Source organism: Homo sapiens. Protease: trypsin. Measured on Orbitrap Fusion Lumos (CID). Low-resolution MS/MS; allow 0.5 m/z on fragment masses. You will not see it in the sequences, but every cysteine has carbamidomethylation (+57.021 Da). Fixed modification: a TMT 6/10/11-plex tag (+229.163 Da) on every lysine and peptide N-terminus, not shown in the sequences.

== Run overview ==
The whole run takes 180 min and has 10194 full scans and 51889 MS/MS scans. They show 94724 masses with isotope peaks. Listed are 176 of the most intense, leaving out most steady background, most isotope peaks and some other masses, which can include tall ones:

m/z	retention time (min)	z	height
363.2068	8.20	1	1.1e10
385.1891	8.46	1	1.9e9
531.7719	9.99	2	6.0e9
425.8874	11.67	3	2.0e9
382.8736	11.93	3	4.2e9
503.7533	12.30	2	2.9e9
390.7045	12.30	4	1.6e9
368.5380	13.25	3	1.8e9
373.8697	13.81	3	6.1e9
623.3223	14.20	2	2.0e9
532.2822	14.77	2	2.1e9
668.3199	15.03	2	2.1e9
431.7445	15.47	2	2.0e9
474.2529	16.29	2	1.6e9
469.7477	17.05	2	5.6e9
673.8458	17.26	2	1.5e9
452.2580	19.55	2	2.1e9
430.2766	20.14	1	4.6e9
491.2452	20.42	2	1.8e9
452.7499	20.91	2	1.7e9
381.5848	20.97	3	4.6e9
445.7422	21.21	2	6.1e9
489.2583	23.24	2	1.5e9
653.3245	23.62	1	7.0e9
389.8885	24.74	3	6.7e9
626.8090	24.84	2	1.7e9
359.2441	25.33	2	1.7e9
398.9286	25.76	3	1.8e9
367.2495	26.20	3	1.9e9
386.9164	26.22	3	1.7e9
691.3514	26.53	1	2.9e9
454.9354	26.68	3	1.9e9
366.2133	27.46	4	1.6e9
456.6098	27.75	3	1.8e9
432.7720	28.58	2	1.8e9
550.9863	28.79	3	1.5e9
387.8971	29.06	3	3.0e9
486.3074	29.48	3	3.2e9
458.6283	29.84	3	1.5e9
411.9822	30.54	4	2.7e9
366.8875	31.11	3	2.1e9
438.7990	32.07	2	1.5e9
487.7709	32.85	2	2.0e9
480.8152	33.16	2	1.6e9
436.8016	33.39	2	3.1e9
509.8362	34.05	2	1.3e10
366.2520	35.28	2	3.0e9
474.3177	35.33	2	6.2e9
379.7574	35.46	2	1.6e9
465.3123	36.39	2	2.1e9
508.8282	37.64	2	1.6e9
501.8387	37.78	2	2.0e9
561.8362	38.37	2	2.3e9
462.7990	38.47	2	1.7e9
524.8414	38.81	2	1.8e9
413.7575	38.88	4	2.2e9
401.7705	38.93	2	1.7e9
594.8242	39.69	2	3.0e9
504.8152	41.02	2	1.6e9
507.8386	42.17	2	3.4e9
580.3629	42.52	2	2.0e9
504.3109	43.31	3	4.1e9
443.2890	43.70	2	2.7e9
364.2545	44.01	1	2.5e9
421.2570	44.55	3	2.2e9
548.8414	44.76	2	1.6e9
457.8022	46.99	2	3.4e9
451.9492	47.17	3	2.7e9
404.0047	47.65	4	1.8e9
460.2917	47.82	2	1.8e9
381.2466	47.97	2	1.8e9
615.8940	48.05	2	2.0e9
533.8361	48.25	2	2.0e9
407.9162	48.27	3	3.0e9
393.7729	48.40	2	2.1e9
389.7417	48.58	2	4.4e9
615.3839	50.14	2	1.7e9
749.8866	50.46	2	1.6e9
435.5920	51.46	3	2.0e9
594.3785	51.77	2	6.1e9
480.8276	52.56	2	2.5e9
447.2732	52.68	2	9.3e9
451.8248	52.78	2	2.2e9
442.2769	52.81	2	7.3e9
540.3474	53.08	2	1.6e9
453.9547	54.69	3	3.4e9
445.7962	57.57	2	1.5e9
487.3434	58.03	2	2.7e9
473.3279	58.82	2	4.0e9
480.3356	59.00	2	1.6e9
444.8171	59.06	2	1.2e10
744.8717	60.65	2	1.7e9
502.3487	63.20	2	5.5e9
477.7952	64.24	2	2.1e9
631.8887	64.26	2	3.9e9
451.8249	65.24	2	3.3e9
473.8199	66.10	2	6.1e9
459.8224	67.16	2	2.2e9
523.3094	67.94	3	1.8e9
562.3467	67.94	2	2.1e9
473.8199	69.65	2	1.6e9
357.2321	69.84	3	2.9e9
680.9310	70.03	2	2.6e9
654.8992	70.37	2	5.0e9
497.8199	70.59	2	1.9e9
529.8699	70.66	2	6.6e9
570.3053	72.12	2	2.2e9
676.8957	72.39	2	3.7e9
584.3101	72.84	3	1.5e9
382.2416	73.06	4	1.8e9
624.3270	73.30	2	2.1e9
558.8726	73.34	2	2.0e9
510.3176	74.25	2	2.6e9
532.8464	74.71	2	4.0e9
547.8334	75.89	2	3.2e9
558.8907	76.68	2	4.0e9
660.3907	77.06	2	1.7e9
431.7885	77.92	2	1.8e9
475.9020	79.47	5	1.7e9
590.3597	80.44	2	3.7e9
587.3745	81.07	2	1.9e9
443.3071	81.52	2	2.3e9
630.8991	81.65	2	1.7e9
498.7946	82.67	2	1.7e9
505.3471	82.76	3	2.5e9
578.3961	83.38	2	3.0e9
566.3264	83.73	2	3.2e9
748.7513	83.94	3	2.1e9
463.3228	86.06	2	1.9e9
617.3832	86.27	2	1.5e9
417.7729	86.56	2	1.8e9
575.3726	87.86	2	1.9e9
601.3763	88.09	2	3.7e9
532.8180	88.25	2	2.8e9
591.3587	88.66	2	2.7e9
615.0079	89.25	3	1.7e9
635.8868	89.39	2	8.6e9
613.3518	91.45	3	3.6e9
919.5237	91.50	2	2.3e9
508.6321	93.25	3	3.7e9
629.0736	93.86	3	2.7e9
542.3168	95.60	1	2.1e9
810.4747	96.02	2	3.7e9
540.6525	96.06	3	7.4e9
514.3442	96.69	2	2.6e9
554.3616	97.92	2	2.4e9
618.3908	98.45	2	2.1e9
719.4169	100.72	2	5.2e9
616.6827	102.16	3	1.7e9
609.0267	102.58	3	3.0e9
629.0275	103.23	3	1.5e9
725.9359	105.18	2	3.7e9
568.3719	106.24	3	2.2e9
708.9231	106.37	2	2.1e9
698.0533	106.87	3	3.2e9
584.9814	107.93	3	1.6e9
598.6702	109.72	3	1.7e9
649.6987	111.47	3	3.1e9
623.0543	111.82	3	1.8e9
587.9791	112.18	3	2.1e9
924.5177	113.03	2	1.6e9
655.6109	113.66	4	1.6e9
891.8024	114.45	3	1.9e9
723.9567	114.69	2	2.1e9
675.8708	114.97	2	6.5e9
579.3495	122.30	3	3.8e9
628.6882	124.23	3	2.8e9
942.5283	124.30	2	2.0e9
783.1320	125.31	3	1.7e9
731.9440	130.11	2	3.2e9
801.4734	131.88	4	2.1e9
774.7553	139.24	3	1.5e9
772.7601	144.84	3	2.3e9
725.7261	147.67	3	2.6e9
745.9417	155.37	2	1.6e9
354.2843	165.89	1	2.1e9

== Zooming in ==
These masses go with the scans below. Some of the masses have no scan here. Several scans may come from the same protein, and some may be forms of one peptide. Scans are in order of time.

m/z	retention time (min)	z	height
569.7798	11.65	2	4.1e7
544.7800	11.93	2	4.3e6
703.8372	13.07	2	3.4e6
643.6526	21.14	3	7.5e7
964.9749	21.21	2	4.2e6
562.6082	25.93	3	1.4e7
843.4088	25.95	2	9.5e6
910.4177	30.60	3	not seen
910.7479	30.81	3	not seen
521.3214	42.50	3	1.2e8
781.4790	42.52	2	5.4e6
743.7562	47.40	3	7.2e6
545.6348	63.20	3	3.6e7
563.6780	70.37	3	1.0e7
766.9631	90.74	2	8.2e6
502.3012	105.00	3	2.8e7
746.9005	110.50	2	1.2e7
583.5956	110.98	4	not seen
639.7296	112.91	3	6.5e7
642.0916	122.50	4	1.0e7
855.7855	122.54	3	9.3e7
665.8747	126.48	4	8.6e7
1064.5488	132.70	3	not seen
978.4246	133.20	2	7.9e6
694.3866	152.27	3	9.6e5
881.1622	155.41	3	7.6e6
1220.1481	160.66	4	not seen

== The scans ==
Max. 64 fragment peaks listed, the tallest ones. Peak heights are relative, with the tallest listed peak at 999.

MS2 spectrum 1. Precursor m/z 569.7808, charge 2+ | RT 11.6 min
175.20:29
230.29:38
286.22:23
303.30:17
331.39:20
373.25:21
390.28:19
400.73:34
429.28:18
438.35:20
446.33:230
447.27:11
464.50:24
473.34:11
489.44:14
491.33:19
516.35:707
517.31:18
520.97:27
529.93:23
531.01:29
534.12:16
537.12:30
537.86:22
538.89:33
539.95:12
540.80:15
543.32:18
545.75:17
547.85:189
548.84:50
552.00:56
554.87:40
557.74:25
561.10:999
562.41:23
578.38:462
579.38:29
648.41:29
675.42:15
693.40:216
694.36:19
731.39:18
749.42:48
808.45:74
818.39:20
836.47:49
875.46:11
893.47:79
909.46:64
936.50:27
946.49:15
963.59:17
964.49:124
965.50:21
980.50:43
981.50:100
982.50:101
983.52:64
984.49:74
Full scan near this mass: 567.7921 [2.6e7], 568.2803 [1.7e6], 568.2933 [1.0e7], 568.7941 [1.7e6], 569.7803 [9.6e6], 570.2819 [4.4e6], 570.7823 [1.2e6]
What each peak is: y1 (175.20) | y3-NH3 (286.22) | y4-NH3 (373.25) | b2 (446.33) | b2 13C (447.27) | prec-H2O²⁺ (561.10) | y6 (578.38) | y6 13C (579.38) | b4 (648.41) | y7 (693.40) | y7 13C (694.36) | b5 (749.42) | b6 (836.47) | b7 (893.47) | a8 (936.50) | b8 (964.49) | b8 13C (965.50)
Matches:
1. TDDSTSGAR (almost certain)
From: Zinc finger CCCH domain-containing protein 11A (ZC3H11A, O75152) (or a close relative)

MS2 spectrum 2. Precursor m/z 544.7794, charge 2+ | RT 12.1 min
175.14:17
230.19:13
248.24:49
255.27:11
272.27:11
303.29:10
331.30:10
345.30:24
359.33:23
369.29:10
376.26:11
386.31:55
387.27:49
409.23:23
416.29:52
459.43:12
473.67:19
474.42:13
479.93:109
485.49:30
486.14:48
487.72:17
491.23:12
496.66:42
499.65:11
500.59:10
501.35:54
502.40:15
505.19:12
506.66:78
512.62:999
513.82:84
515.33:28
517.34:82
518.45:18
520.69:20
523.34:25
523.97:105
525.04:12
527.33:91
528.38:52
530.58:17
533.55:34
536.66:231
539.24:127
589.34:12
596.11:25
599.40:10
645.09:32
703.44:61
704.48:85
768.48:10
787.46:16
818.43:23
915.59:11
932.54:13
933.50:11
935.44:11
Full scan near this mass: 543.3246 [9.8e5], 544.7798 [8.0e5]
What each peak is: prec-NH3²⁺ (536.66)
Matches:
1. ENEQSPR (more likely than not)
2. TDQADGPR (less likely)
Another sequence also explains some of the peaks.
From: Calcium-binding tyrosine phosphorylation-regulated protein (CABYR, O75952), if the peptide is right

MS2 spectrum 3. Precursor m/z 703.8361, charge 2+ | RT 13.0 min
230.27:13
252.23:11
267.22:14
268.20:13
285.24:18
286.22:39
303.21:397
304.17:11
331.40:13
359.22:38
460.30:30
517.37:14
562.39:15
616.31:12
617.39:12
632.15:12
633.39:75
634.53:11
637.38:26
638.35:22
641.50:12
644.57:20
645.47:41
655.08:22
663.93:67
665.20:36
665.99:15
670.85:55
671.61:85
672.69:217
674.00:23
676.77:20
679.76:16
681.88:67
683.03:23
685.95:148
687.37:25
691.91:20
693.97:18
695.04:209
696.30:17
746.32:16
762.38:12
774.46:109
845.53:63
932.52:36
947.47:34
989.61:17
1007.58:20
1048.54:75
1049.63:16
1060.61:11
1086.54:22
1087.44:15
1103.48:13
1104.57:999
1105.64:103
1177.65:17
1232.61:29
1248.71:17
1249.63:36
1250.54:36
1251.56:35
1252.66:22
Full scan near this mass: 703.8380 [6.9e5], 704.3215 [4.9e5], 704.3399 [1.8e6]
What each peak is: y2-NH3 (286.22) | y2 (303.21) | b1 (359.22) | b2 (460.30) | y6 (633.39) | y6 13C (634.53) | b4 (645.47) | prec-H2O²⁺ (695.04) | b5 (774.46) | b6 (845.53) | b7 (932.52) | y9 (947.47) | y10 (1048.54) | y10 13C (1049.63) | b9-H2O (1086.54) | b9 (1104.57) | b9 13C (1105.64) | b10 (1232.61)
Matches:
1. ETGQEASGDQR (almost certain)
From: Isoform 2 of Cyclin-T2 (CCNT2, O60583-2)

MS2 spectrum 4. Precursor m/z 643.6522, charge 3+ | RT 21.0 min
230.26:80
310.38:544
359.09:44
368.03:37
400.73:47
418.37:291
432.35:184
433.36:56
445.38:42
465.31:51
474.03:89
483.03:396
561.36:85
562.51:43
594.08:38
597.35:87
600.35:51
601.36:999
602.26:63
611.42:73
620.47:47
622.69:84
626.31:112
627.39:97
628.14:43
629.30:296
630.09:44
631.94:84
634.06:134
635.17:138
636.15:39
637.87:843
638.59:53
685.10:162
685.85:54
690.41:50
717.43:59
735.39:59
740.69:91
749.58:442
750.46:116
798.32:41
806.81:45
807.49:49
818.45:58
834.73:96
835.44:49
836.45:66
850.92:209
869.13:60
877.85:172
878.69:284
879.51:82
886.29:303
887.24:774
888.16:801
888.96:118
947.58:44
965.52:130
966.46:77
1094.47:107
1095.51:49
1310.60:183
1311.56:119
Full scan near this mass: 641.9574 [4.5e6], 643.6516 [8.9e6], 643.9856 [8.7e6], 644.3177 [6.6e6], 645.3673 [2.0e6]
What each peak is: y3²⁺ (310.38) | y5²⁺ (418.37) | b2 (432.35) | b2 13C (433.36) | y6²⁺ (483.03) | b3 (561.36) | y3-H2O (601.36) | y3-H2O 13C (602.26) | a4 (620.47) | prec-H2O³⁺ (637.87) | y10²⁺ (685.10) | b5 (735.39) | y11-H2O²⁺ (740.69) | y11²⁺ (749.58) | y12²⁺ (806.81) | b11²⁺ (834.73) | y5 (835.44) | b6 (836.45) | b12-H2O²⁺ (869.13) | b12²⁺ (877.85) | b7 (965.52) | b7 13C (966.46) | b8 (1094.47) | b8 13C (1095.51) | b10 (1310.60) | b10 13C (1311.56)
Matches:
1. SDESSTEETDKSR (almost certain)
From: THO complex subunit 2 (THOC2, Q8NI27)

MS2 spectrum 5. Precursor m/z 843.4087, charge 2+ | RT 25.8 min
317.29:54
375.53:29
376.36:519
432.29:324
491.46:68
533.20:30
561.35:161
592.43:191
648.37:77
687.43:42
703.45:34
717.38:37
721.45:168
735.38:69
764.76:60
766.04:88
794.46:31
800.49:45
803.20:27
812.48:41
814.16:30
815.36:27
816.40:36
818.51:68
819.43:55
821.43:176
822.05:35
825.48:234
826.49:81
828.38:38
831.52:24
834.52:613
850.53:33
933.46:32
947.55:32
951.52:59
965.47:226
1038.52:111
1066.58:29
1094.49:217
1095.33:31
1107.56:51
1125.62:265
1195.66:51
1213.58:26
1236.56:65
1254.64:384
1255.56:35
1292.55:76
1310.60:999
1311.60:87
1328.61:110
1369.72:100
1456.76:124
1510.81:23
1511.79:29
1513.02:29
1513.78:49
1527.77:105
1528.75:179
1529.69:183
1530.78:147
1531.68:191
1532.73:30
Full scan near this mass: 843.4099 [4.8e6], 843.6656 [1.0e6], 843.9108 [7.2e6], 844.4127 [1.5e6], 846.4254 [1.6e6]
Relative to scan 4, this peptide measures about 243.13 Da lighter. Recurring here: that scan's b2, b3, b5, b7, b8 and b10. Moved by the same mass: that scan's y5 to 592.43 (y3 here).
What each peak is: b1 (317.29) | y1 (376.36) | b2 (432.29) | y2 (491.46) | b3 (561.35) | y3 (592.43) | b4 (648.37) | y4-H2O (703.45) | b5-H2O (717.38) | y4 (721.45) | b5 (735.38) | b6-H2O (818.51) | prec-H2O²⁺ (834.52) | y5 (850.53) | y6-H2O (933.46) | b7-H2O (947.55) | y6 (951.52) | b7 (965.47) | y7 (1038.52) | a8 (1066.58) | b8 (1094.49) | b8 13C (1095.33) | y8-H2O (1107.56) | y8 (1125.62) | b9 (1195.66) | y9-H2O (1236.56) | y9 (1254.64) | y9 13C (1255.56) | b10-H2O (1292.55) | b10 (1310.60) | b10 13C (1311.60) | y10 (1369.72)
Matches:
1. SDESSTEETDK (almost certain)
From: THO complex subunit 2 (THOC2, Q8NI27)

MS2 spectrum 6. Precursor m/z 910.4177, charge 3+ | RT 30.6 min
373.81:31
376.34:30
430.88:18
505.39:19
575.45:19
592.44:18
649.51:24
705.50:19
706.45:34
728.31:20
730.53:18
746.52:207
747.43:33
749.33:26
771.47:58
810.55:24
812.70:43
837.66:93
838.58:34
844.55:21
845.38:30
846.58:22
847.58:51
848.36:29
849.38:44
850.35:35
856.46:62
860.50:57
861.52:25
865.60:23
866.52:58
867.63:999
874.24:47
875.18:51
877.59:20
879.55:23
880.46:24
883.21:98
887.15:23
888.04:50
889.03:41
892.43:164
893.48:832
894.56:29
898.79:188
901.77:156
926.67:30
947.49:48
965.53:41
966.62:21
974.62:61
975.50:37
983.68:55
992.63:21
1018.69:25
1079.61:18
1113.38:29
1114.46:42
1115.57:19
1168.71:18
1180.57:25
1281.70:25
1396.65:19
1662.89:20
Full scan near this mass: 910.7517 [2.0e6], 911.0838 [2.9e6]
What each peak is: y5²⁺ (373.81) | y1 (376.34) | y2 (505.39) | y3 (592.44) | y4 (649.51) | y5 (746.52) | y5 13C (747.43) | b5 (749.33) | b14-H2O²⁺ (847.58) | b14²⁺ (856.46) | y6 (860.50) | y6 13C (861.52) | y15²⁺ or b15-H2O²⁺ (883.21) | b7 (965.53) | b7 13C (966.62) | b17²⁺ (992.63) | y8 (1018.69) | b8 (1079.61) | b9 (1180.57) | b10 (1281.70) | b11 (1396.65)
Matches:
1. DTESSSENTTDNNSASNPGSEK (highly likely)
From: Trinucleotide repeat-containing gene 6B protein (TNRC6B, Q9UPQ9)

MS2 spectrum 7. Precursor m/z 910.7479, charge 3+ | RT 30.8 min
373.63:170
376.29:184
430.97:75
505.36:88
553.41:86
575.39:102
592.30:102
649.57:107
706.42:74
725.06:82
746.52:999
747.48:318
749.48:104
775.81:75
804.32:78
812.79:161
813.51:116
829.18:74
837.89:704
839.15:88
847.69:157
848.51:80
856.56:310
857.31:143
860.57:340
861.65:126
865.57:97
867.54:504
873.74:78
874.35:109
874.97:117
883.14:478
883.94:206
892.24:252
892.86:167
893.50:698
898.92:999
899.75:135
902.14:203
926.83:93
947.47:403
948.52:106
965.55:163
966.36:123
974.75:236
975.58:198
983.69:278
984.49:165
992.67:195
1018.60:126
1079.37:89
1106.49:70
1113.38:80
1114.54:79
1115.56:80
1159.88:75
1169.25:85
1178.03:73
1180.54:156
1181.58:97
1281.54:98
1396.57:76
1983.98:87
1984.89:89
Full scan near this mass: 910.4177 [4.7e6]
What each peak is: y1 (376.29) | y6²⁺ (430.97) | y2 (505.36) | y9²⁺ (553.41) | b3 or y3-NH3 (575.39) | y3 (592.30) | y4 (649.57) | y5 (746.52) | y5 13C (747.48) | b5 (749.48) | y13²⁺ (775.81) | b13-H2O²⁺ (804.32) | b13²⁺ (813.51) | b14²⁺ (856.56) | y6 (860.57) | y6 13C (861.65) | y15²⁺ or b15-H2O²⁺ (883.14) | b15²⁺ (892.24) | b16-H2O²⁺ (926.83) | y7 (947.47) | y7 13C (948.52) | b7 (965.55) | b7 13C (966.36) | y8 (1018.60) | b8 (1079.37) | b20²⁺ (1113.38) | b21-H2O²⁺ (1169.25) | b21²⁺ (1178.03) | b9 (1180.54) | b9 13C (1181.58) | b10 (1281.54) | b11 (1396.57)
Matches:
1. DTESSSENTTDN(deam)NSASNPGSEK (about even)
2. DTESSSENTTDNN(deam)SASNPGSEK (less likely)
3. DTESSSENTTDNNSASNPGSEK as its M+1 isotope (less likely)
From: Trinucleotide repeat-containing gene 6B protein (TNRC6B, Q9UPQ9)

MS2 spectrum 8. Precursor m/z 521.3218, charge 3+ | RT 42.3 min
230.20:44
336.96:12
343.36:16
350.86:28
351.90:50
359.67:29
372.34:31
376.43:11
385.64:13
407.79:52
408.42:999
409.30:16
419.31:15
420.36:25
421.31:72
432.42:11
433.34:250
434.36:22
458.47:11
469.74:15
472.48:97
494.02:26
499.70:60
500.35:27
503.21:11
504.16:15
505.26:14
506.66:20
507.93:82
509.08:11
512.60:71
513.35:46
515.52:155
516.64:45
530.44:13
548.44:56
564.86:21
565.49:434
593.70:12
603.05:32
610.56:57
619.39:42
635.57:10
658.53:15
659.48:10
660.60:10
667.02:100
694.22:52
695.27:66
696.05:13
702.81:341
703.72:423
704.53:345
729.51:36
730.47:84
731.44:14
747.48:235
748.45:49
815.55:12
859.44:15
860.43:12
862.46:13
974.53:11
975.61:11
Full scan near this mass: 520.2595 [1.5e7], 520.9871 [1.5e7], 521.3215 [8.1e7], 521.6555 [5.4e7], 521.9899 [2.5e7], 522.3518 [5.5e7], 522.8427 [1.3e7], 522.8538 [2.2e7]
What each peak is: b2²⁺ (350.86) | b3²⁺ (408.42) | y2 (433.34) | y2 13C (434.36) | b4²⁺ (472.48) | b5²⁺ (507.93) | prec-H2O³⁺ (515.52) | y3 (548.44) | b6²⁺ (565.49) | y7²⁺ (610.56) | y4 (619.39) | y5-NH3 (730.47) | y5-NH3 13C (731.44) | y5 (747.48) | y5 13C (748.45)
Matches:
1. LKDQADGK (almost certain)
From: Monofunctional C1-tetrahydrofolate synthase, mitochondrial (MTHFD1L, Q6UB35)

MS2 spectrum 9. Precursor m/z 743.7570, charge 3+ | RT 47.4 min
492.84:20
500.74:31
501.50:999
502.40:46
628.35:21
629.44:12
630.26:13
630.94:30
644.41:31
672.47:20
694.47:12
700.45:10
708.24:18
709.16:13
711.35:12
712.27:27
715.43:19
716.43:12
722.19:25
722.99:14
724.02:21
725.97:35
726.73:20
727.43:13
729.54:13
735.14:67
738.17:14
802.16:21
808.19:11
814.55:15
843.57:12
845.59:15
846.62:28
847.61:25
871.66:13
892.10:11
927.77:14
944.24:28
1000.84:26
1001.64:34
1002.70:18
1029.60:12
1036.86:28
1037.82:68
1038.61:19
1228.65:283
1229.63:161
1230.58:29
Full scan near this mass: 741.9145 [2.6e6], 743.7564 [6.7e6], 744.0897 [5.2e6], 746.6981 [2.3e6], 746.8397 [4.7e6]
What each peak is: -
Matches: not identified

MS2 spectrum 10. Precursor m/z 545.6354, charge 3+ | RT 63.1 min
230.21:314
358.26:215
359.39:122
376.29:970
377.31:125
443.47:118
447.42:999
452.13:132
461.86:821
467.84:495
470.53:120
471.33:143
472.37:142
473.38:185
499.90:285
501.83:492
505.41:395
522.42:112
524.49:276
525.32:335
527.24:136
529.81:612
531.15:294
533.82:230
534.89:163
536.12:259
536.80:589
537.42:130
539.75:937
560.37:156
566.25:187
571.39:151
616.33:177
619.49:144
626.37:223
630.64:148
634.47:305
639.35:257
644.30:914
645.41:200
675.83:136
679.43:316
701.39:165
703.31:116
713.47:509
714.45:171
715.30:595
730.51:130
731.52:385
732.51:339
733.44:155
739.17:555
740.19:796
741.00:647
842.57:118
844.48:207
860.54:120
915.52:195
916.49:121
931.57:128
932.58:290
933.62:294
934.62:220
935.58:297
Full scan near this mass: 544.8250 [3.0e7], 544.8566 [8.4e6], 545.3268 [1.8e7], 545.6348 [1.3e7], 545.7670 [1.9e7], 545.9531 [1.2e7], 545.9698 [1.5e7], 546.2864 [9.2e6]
What each peak is: a1 or y1-H2O (358.26) | y1 (376.29) | y1 13C (377.31) | b5²⁺ (461.86) | y6²⁺ (470.53) | a2 or b6²⁺ (505.41) | y3 (626.37) | b8²⁺ (630.64) | y4 (713.47) | y4 13C (714.45) | y5 (842.57)
Matches:
1. RFYPESSYK (almost certain)
From: Occludin (OCLN, Q16625)

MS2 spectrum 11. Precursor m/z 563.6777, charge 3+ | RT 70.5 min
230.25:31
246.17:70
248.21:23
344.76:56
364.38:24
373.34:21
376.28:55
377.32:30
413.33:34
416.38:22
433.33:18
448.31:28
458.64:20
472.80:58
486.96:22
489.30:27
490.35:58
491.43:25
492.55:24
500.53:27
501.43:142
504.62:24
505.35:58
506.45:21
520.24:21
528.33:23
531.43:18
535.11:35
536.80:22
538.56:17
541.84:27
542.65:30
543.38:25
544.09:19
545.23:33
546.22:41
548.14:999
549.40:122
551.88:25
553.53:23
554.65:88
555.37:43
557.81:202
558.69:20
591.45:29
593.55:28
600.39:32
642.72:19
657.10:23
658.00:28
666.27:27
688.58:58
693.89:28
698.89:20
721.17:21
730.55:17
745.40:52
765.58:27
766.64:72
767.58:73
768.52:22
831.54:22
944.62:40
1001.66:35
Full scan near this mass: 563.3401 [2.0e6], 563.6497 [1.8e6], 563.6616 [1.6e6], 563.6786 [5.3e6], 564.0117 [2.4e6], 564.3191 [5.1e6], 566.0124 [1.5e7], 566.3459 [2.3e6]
What each peak is: y1 (376.28) | b6²⁺ (416.38) | b7²⁺ (472.80) | y2 (490.35) | y2 13C (491.43) | b8²⁺ (501.43) | a2 (505.35) | b9²⁺ (549.40) | prec-H2O³⁺ (557.81) | b10²⁺ (600.39) | y5 (745.40) | b6 (831.54) | b7 (944.62) | b8 (1001.66)
Matches:
1. RFVAGALGPTNK (almost certain)
From: Methionine synthase (MTR, Q99707)

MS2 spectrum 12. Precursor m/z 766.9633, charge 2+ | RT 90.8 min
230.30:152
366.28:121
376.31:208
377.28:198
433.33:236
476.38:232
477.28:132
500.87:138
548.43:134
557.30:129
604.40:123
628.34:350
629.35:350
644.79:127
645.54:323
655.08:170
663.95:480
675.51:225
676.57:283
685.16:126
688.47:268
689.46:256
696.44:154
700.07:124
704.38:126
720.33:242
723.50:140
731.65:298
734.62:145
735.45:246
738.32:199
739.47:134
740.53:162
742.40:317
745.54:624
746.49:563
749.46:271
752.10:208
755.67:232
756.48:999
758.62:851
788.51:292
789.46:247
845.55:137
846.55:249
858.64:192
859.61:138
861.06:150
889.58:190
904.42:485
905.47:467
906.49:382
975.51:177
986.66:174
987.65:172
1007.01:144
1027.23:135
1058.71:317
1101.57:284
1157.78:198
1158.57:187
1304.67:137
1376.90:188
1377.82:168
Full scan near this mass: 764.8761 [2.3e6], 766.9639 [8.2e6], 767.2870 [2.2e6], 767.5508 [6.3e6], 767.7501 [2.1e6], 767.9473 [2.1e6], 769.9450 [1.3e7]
Relative to scan 11, this peptide measures about 156.10 Da lighter. The peaks in common include that scan's y1 and y5. Shifted by that mass: that scan's b6 to 675.51 (b5 here), b7 to 788.51 (b6 here), b8 to 845.55 (b7 here).
What each peak is: y1 (376.31) | b2 (476.38) | b4 (604.40) | b5 (675.51) | y4 (688.47) | y5 (745.54) | b6 (788.51) | b7 (845.55) | y6 (858.64) | y8 (986.66) | b10 (1157.78)
Matches:
1. FVAGALGPTNK (almost certain)
From: Methionine synthase (MTR, Q99707)

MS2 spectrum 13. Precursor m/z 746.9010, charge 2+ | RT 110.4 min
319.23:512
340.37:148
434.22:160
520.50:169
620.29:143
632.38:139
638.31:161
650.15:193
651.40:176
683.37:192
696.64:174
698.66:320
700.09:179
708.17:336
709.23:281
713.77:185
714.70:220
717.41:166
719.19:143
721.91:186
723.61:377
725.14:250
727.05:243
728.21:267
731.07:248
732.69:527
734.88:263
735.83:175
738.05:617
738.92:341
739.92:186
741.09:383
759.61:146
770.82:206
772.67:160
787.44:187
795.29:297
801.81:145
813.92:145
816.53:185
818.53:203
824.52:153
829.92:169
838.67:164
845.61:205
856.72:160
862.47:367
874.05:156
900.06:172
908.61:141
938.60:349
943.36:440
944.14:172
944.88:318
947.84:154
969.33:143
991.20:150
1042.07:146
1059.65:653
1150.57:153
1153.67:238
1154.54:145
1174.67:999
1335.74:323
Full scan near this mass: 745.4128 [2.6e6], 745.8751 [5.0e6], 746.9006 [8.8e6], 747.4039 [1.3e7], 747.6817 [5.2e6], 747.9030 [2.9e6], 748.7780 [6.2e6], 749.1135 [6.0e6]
What each peak is: y3 (319.23) | y4 (434.22) | b4 (698.66) | prec-H2O²⁺ (738.05) | y7 (795.29) | b5 (845.61) | y8 (908.61) | b7 (1059.65) | y10 (1150.57) | b8 (1174.67)
Matches:
1. LQNLFVDDSGR (almost certain)
From: Tetratricopeptide repeat protein 27 (TTC27, Q6P3X3)

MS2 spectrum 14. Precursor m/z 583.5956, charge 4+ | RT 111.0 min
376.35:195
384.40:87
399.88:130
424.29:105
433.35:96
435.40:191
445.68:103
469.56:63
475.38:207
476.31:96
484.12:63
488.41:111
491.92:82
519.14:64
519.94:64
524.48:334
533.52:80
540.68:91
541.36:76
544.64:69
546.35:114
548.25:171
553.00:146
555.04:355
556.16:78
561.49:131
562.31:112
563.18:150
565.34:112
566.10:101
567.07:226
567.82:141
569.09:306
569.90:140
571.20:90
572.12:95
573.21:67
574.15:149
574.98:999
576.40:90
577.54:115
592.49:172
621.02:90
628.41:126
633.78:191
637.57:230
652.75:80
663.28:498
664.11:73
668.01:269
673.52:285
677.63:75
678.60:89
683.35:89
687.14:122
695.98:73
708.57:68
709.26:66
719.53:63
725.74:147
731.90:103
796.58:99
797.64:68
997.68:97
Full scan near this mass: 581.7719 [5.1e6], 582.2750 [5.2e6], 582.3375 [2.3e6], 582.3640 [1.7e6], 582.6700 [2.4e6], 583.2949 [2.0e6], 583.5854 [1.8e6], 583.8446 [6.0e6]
What each peak is: y1 (376.35) | y2 (433.35) | y12³⁺ (569.09) | y7²⁺ (574.98) | b9²⁺ (592.49) | b10²⁺ (621.02) | b4 (628.41) | y8²⁺ (668.01) | b11²⁺ (678.60) | y9²⁺ (731.90) | b8 (997.68)
Matches:
1. VTVVLGAQWGDEGKGK (almost certain)
From: Adenylosuccinate synthetase isozyme 2 (ADSS2, P30520) (or a close relative)

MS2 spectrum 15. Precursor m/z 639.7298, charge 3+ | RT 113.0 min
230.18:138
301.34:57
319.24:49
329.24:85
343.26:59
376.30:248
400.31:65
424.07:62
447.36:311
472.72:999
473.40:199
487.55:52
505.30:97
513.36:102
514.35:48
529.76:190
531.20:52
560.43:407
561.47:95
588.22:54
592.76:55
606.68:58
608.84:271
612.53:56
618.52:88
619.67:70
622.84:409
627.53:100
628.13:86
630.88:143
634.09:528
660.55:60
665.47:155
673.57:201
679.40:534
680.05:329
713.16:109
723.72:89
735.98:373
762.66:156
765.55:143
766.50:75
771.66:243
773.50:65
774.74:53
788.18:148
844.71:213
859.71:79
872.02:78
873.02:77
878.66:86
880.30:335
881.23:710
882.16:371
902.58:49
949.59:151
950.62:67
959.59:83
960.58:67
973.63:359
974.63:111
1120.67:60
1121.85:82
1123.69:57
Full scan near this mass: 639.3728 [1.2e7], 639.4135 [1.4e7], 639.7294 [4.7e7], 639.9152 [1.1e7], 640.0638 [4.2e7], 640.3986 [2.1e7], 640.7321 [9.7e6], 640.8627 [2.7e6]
What each peak is: b1 (343.26) | y1 (376.30) | y2 (447.36) | b4²⁺ (472.72) | y6²⁺ (487.55) | b5²⁺ (529.76) | y3 (560.43) | y3 13C (561.47) | b6²⁺ (622.84) | prec-H2O³⁺ (634.09) | y4 (673.57) | b7²⁺ (679.40) | y8²⁺ (723.72) | b8²⁺ (735.98) | b9-H2O²⁺ (762.66) | b9²⁺ (771.66) | y9²⁺ (788.18) | y5 (859.71) | y6 (973.63) | y6 13C (974.63)
Matches:
1. LEKDNWLLAK (almost certain)
From: THO complex subunit 2 (THOC2, Q8NI27)

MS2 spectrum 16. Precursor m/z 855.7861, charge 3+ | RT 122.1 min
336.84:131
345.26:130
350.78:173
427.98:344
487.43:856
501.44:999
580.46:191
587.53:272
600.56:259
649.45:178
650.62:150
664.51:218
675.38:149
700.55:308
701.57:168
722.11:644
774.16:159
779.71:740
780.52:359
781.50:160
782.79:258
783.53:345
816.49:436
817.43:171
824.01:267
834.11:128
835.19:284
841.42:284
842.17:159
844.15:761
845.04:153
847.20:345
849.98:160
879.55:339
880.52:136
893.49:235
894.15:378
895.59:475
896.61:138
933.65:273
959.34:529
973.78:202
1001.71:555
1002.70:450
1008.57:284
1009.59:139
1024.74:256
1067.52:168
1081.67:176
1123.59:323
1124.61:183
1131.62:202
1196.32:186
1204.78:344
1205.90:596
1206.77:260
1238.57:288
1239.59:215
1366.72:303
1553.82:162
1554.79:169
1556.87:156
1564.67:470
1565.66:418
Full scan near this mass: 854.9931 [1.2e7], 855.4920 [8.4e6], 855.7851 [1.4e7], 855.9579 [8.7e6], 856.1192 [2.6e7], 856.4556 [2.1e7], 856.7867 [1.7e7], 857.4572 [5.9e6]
What each peak is: b2²⁺ (350.78) | b4²⁺ (427.98) | b5²⁺ (501.44) | b1 (587.53) | b7²⁺ (600.56) | y5 (649.45) | b8²⁺ (664.51) | b2 (700.55) | b2 13C (701.57) | b9²⁺ (722.11) | b10²⁺ (779.71) | y13²⁺ (782.79) | b11-H2O²⁺ (835.19) | b11²⁺ (844.15) | prec-H2O³⁺ (849.98) | y7 (879.55) | y7 13C (880.52) | b12²⁺ (893.49) | y16²⁺ (933.65) | b13²⁺ (959.34) | b5 (1001.71) | b5 13C (1002.70) | y8 (1008.57) | y8 13C (1009.59) | b14²⁺ (1024.74) | y9 (1123.59) | y9 13C (1124.61) | b16²⁺ (1131.62) | b17²⁺ (1196.32) | y10 (1238.57) | y10 13C (1239.59) | y11 (1366.72) | y13 (1564.67) | y13 13C (1565.66)
Matches:
1. KLPGFPTQDDEVMMLTER (almost certain)
From: Probable ATP-dependent RNA helicase DDX47 (DDX47, Q9H0S4)

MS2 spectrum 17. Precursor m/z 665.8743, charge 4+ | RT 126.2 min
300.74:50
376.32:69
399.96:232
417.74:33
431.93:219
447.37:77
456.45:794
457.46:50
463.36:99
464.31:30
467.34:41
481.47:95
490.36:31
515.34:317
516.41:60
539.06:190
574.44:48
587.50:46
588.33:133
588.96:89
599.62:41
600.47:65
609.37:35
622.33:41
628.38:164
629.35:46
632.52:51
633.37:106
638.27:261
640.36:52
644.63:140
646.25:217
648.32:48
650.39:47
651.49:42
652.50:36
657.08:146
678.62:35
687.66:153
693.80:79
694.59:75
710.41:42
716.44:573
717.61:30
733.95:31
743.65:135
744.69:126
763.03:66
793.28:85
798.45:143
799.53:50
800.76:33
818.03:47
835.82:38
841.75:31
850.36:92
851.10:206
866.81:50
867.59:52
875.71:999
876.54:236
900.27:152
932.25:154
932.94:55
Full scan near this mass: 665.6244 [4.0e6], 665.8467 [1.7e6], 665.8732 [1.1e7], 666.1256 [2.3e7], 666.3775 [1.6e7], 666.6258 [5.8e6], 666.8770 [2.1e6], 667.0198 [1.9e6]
What each peak is: y1 (376.32) | y5²⁺ (399.96) | b6²⁺ (431.93) | y6²⁺ (456.45) | y2 (463.36) | y2 13C (464.31) | b7²⁺ (481.47) | b3 (515.34) | b3 13C (516.41) | b8²⁺ (539.06) | b9²⁺ (588.33) | b4 (628.38) | b4 13C (629.35) | b10²⁺ (638.27) | y9²⁺ (644.63) | y15³⁺ (646.25) | b11²⁺ (687.66) | y17³⁺ (716.44) | y11²⁺ (743.65) | y12²⁺ (793.28) | y5 (798.45) | y5 13C (799.53) | b13²⁺ (818.03) | y13²⁺ (850.36) | b14²⁺ (875.71) | y14²⁺ (900.27) | b15²⁺ (932.25)
Matches:
1. GLDIPHVDVVVNFDIPTHSK (almost certain)
From: Probable ATP-dependent RNA helicase DDX47 (DDX47, Q9H0S4)

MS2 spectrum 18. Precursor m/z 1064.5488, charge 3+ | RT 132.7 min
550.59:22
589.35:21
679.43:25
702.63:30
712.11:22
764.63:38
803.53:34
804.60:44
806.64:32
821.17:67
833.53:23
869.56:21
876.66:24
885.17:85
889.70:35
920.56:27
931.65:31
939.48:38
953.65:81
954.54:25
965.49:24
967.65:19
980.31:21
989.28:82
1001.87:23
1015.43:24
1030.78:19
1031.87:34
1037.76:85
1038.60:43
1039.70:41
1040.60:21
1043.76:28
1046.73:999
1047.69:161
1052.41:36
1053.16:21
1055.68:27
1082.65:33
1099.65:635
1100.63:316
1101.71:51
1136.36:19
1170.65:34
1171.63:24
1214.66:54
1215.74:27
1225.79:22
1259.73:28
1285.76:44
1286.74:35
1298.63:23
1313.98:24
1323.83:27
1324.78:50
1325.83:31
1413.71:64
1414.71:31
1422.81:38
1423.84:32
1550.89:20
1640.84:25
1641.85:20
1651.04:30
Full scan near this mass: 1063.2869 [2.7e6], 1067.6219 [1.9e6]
What each peak is: b3 (589.35) | b5 (833.53) | b13²⁺ (885.17) | y15²⁺ (889.70) | b6 (920.56) | b14²⁺ (953.65) | b15²⁺ (989.28) | b16-H2O²⁺ (1037.76) | b16²⁺ (1046.73) | y9-NH3 (1082.65) | y9 (1099.65) | y9 13C (1100.63) | b8 (1170.65) | b8 13C (1171.63) | y10 (1214.66) | y10 13C (1215.74) | y11 (1285.76) | y11 13C (1286.74) | b9 (1298.63) | b10 (1413.71) | y12 (1422.81) | y13 (1550.89) | b12 (1640.84) | b12 13C (1641.85)
Matches:
1. DLMLMSHLQDNIQHADPPVQILYNR as its M+1 isotope (almost certain)
From: Eukaryotic translation initiation factor 3 subunit C (EIF3C, Q99613) (or a close relative)

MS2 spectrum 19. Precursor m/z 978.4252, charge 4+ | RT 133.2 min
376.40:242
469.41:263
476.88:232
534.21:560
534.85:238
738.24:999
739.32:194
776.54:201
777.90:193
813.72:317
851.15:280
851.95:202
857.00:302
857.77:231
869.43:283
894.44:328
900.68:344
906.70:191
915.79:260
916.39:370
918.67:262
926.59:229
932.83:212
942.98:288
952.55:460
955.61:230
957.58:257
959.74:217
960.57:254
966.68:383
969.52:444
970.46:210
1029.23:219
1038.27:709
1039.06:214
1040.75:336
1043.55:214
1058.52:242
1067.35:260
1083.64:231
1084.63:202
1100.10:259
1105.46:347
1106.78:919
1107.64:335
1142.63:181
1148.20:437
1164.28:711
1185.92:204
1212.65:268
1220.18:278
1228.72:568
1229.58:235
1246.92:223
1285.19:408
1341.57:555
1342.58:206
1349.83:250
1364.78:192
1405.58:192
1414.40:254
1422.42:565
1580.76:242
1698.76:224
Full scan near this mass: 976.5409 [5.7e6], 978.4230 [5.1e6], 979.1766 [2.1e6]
What each peak is: y3 (469.41) | y8²⁺ (534.21) | b4 or y17³⁺ (738.24) | y18³⁺ (776.54) | y12²⁺ (777.90) | y20³⁺ (857.00) | b5 (869.43) | y14²⁺ (916.39) | b13²⁺ (918.67) | y16²⁺ (1038.27) | b15²⁺ (1040.75) | b23³⁺ (1043.55) | y8 or b24³⁺ (1067.35) | b7 (1083.64) | b16²⁺ (1105.46) | y17²⁺ (1106.78) | b26³⁺ (1148.20) | y18²⁺ (1164.28) | b8 (1212.65) | y19²⁺ (1228.72) | y20²⁺ (1285.19) | b9 (1341.57) | b9 13C (1342.58) | y21²⁺ (1349.83) | b20²⁺ (1364.78) | y22²⁺ (1414.40) | b21²⁺ (1422.42) | b12 (1698.76)
Matches:
1. TYEDMTLEELEDHEDEFNEEDERAIEMYR as its M+1 isotope (highly likely)
From: Phosducin-like protein 3 (PDCL3, Q9H2J4)

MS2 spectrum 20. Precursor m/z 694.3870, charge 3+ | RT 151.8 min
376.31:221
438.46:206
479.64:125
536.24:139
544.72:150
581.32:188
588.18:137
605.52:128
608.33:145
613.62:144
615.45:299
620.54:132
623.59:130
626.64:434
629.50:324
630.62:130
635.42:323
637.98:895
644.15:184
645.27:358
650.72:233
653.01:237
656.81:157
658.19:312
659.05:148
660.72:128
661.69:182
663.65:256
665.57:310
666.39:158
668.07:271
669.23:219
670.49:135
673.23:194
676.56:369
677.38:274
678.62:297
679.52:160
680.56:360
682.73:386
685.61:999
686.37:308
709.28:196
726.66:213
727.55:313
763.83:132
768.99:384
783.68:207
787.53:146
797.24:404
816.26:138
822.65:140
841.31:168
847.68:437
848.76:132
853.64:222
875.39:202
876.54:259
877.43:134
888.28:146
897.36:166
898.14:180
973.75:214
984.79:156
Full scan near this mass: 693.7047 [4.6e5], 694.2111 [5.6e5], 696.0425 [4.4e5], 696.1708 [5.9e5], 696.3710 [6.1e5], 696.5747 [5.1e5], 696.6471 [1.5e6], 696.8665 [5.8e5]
What each peak is: y5 (629.50) | y5 13C (630.62) | y11²⁺ (668.07) | b9²⁺ (670.49) | b11²⁺ (783.68) | b5 (876.54) | b5 13C (877.43)
Matches:
1. IIYQEFNSDIIDILR (about even)
From: Lysosomal-trafficking regulator (LYST, Q99698), if the peptide is right

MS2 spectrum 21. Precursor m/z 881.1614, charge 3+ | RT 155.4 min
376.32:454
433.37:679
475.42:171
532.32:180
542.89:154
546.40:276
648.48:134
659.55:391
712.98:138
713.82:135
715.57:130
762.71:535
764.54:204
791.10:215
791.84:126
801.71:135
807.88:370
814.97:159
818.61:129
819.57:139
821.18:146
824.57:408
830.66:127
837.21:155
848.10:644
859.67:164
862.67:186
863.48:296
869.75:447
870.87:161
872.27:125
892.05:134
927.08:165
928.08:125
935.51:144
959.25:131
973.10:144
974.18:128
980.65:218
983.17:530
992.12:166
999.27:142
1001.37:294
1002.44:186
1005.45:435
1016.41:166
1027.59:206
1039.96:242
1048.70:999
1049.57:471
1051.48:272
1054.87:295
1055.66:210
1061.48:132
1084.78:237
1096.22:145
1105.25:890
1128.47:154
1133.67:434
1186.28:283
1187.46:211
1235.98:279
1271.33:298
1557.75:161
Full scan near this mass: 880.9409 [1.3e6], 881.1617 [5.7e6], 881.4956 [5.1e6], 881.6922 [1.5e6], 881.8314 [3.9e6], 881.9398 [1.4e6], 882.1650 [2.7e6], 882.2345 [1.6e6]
What each peak is: y1 (376.32) | y2 (433.37) | y9²⁺ (542.89) | y3 (546.40) | y4 (659.55) | b11²⁺ (715.57) | b13²⁺ (807.88) | y13²⁺ (821.18) | y6 (859.67) | b15²⁺ (892.05) | b16²⁺ (935.51) | b17-H2O²⁺ (983.17) | b17²⁺ (992.12) | y8 (1027.59) | b18²⁺ (1048.70) | y9 (1084.78) | b19-H2O²⁺ (1096.22) | b19²⁺ (1105.25) | b20²⁺ (1133.67) | b12 (1557.75)
Matches:
1. SAGWGLAEWELQGPASLLLGK (almost certain)
From: Sesquipedalian-2 (PHETA2, Q6ICB4)

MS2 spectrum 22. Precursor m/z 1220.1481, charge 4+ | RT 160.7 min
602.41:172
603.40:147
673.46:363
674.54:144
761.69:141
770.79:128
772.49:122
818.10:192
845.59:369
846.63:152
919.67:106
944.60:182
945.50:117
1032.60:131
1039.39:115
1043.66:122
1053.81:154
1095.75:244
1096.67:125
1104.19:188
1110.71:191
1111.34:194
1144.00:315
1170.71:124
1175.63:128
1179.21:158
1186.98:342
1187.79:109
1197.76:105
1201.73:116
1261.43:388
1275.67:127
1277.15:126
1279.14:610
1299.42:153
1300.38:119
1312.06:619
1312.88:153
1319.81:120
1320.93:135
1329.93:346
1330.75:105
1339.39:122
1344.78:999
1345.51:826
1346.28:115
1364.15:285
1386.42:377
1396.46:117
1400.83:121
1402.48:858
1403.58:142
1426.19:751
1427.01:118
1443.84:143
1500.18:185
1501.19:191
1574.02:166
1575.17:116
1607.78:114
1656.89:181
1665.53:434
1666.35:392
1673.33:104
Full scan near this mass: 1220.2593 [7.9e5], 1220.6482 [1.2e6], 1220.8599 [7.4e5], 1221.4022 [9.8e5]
What each peak is: y3 (602.41) | y4 (673.46) | y4 13C (674.54) | b5 (772.49) | y6 (845.59) | y6 13C (846.63) | b6 (919.67) | y7 (944.60) | y7 13C (945.50) | b7 (1032.60) | y15²⁺ (1039.39) | y8 (1043.66) | y16²⁺ (1095.75) | b26³⁺ (1144.00) | b27³⁺ (1186.98) | y19²⁺ (1261.43) | b9 (1275.67) | b29³⁺ (1279.14) | b30³⁺ (1312.06) | y10 (1319.81) | y20²⁺ (1329.93) | y21²⁺ (1386.42) | b22²⁺ (1400.83) | b33³⁺ (1402.48) | b34³⁺ (1426.19) | y23²⁺ (1500.18) | b24²⁺ (1607.78) | b25²⁺ (1665.53)
Matches:
1. LQADDFLQDYTLLINILHSEDLGKDVEFEVVGDAPEK as its M+1 isotope (about even)
2. LQADDFLQDYTLLIN(deam)ILHSEDLGKDVEFEVVGDAPEK (less likely)
The 1 Da shift has two readings: isotope or deamidation.
From: SUMO-activating enzyme subunit 2 (UBA2, Q9UBT2), if the peptide is right

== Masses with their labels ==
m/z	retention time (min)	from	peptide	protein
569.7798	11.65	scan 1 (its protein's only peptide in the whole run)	TDDSTSGAR	ZC3H11A (or a close relative) (rests on one peptide)
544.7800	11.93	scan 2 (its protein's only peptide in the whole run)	ENEQSPR (uncertain)	CABYR, if the peptide is right (rests on one peptide)
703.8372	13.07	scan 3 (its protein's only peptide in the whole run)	ETGQEASGDQR	CCNT2 (rests on one peptide)
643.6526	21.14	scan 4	SDESSTEETDKSR	THOC2
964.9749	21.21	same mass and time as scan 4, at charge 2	SDESSTEETDKSR	THOC2
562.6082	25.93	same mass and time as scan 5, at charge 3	SDESSTEETDK	THOC2
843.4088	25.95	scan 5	SDESSTEETDK	THOC2
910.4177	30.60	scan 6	DTESSSENTTDNNSASNPGSEK	TNRC6B
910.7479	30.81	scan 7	DTESSSENTTDN(deam)NSASNPGSEK (modification uncertain)	TNRC6B
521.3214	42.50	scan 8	LKDQADGK	MTHFD1L
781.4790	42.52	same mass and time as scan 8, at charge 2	LKDQADGK	MTHFD1L
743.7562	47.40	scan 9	no label	-
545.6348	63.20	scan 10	RFYPESSYK	OCLN
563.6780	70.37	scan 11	RFVAGALGPTNK	MTR
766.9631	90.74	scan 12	FVAGALGPTNK	MTR
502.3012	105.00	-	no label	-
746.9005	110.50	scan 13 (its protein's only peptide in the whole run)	LQNLFVDDSGR	TTC27 (rests on one peptide)
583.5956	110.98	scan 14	VTVVLGAQWGDEGKGK	ADSS2 (or a close relative)
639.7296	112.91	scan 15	LEKDNWLLAK	THOC2
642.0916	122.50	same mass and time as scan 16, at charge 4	KLPGFPTQDDEVMMLTER	DDX47
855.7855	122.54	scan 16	KLPGFPTQDDEVMMLTER	DDX47
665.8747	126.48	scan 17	GLDIPHVDVVVNFDIPTHSK	DDX47
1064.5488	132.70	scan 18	DLMLMSHLQDNIQHADPPVQILYNR as its M+1 isotope	EIF3C (or a close relative)
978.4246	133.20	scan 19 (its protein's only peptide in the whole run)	TYEDMTLEELEDHEDEFNEEDERAIEMYR as its M+1 isotope	PDCL3 (rests on one peptide)
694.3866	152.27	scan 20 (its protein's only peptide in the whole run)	IIYQEFNSDIIDILR (uncertain)	LYST, if the peptide is right (rests on one peptide)
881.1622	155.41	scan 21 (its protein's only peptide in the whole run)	SAGWGLAEWELQGPASLLLGK	PHETA2 (rests on one peptide)
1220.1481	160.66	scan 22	LQADDFLQDYTLLINILHSEDLGKDVEFEVVGDAPEK as its M+1 isotope (only a guess)	UBA2, if the peptide is right

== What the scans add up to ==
- Scans 4, 5 and 15: 3 peptides of THO complex subunit 2 (THOC2, Q8NI27). These scans cover residues 958-967 and 1219-1231 of its 1593 residues.
- Scans 11 and 12: 2 peptides of Methionine synthase (MTR, Q99707). These scans cover residues 140-151 of its 1265 residues.
- Scans 16 and 17: 2 peptides of Probable ATP-dependent RNA helicase DDX47 (DDX47, Q9H0S4). These scans cover residues 326-345 and 385-402 of its 455 residues.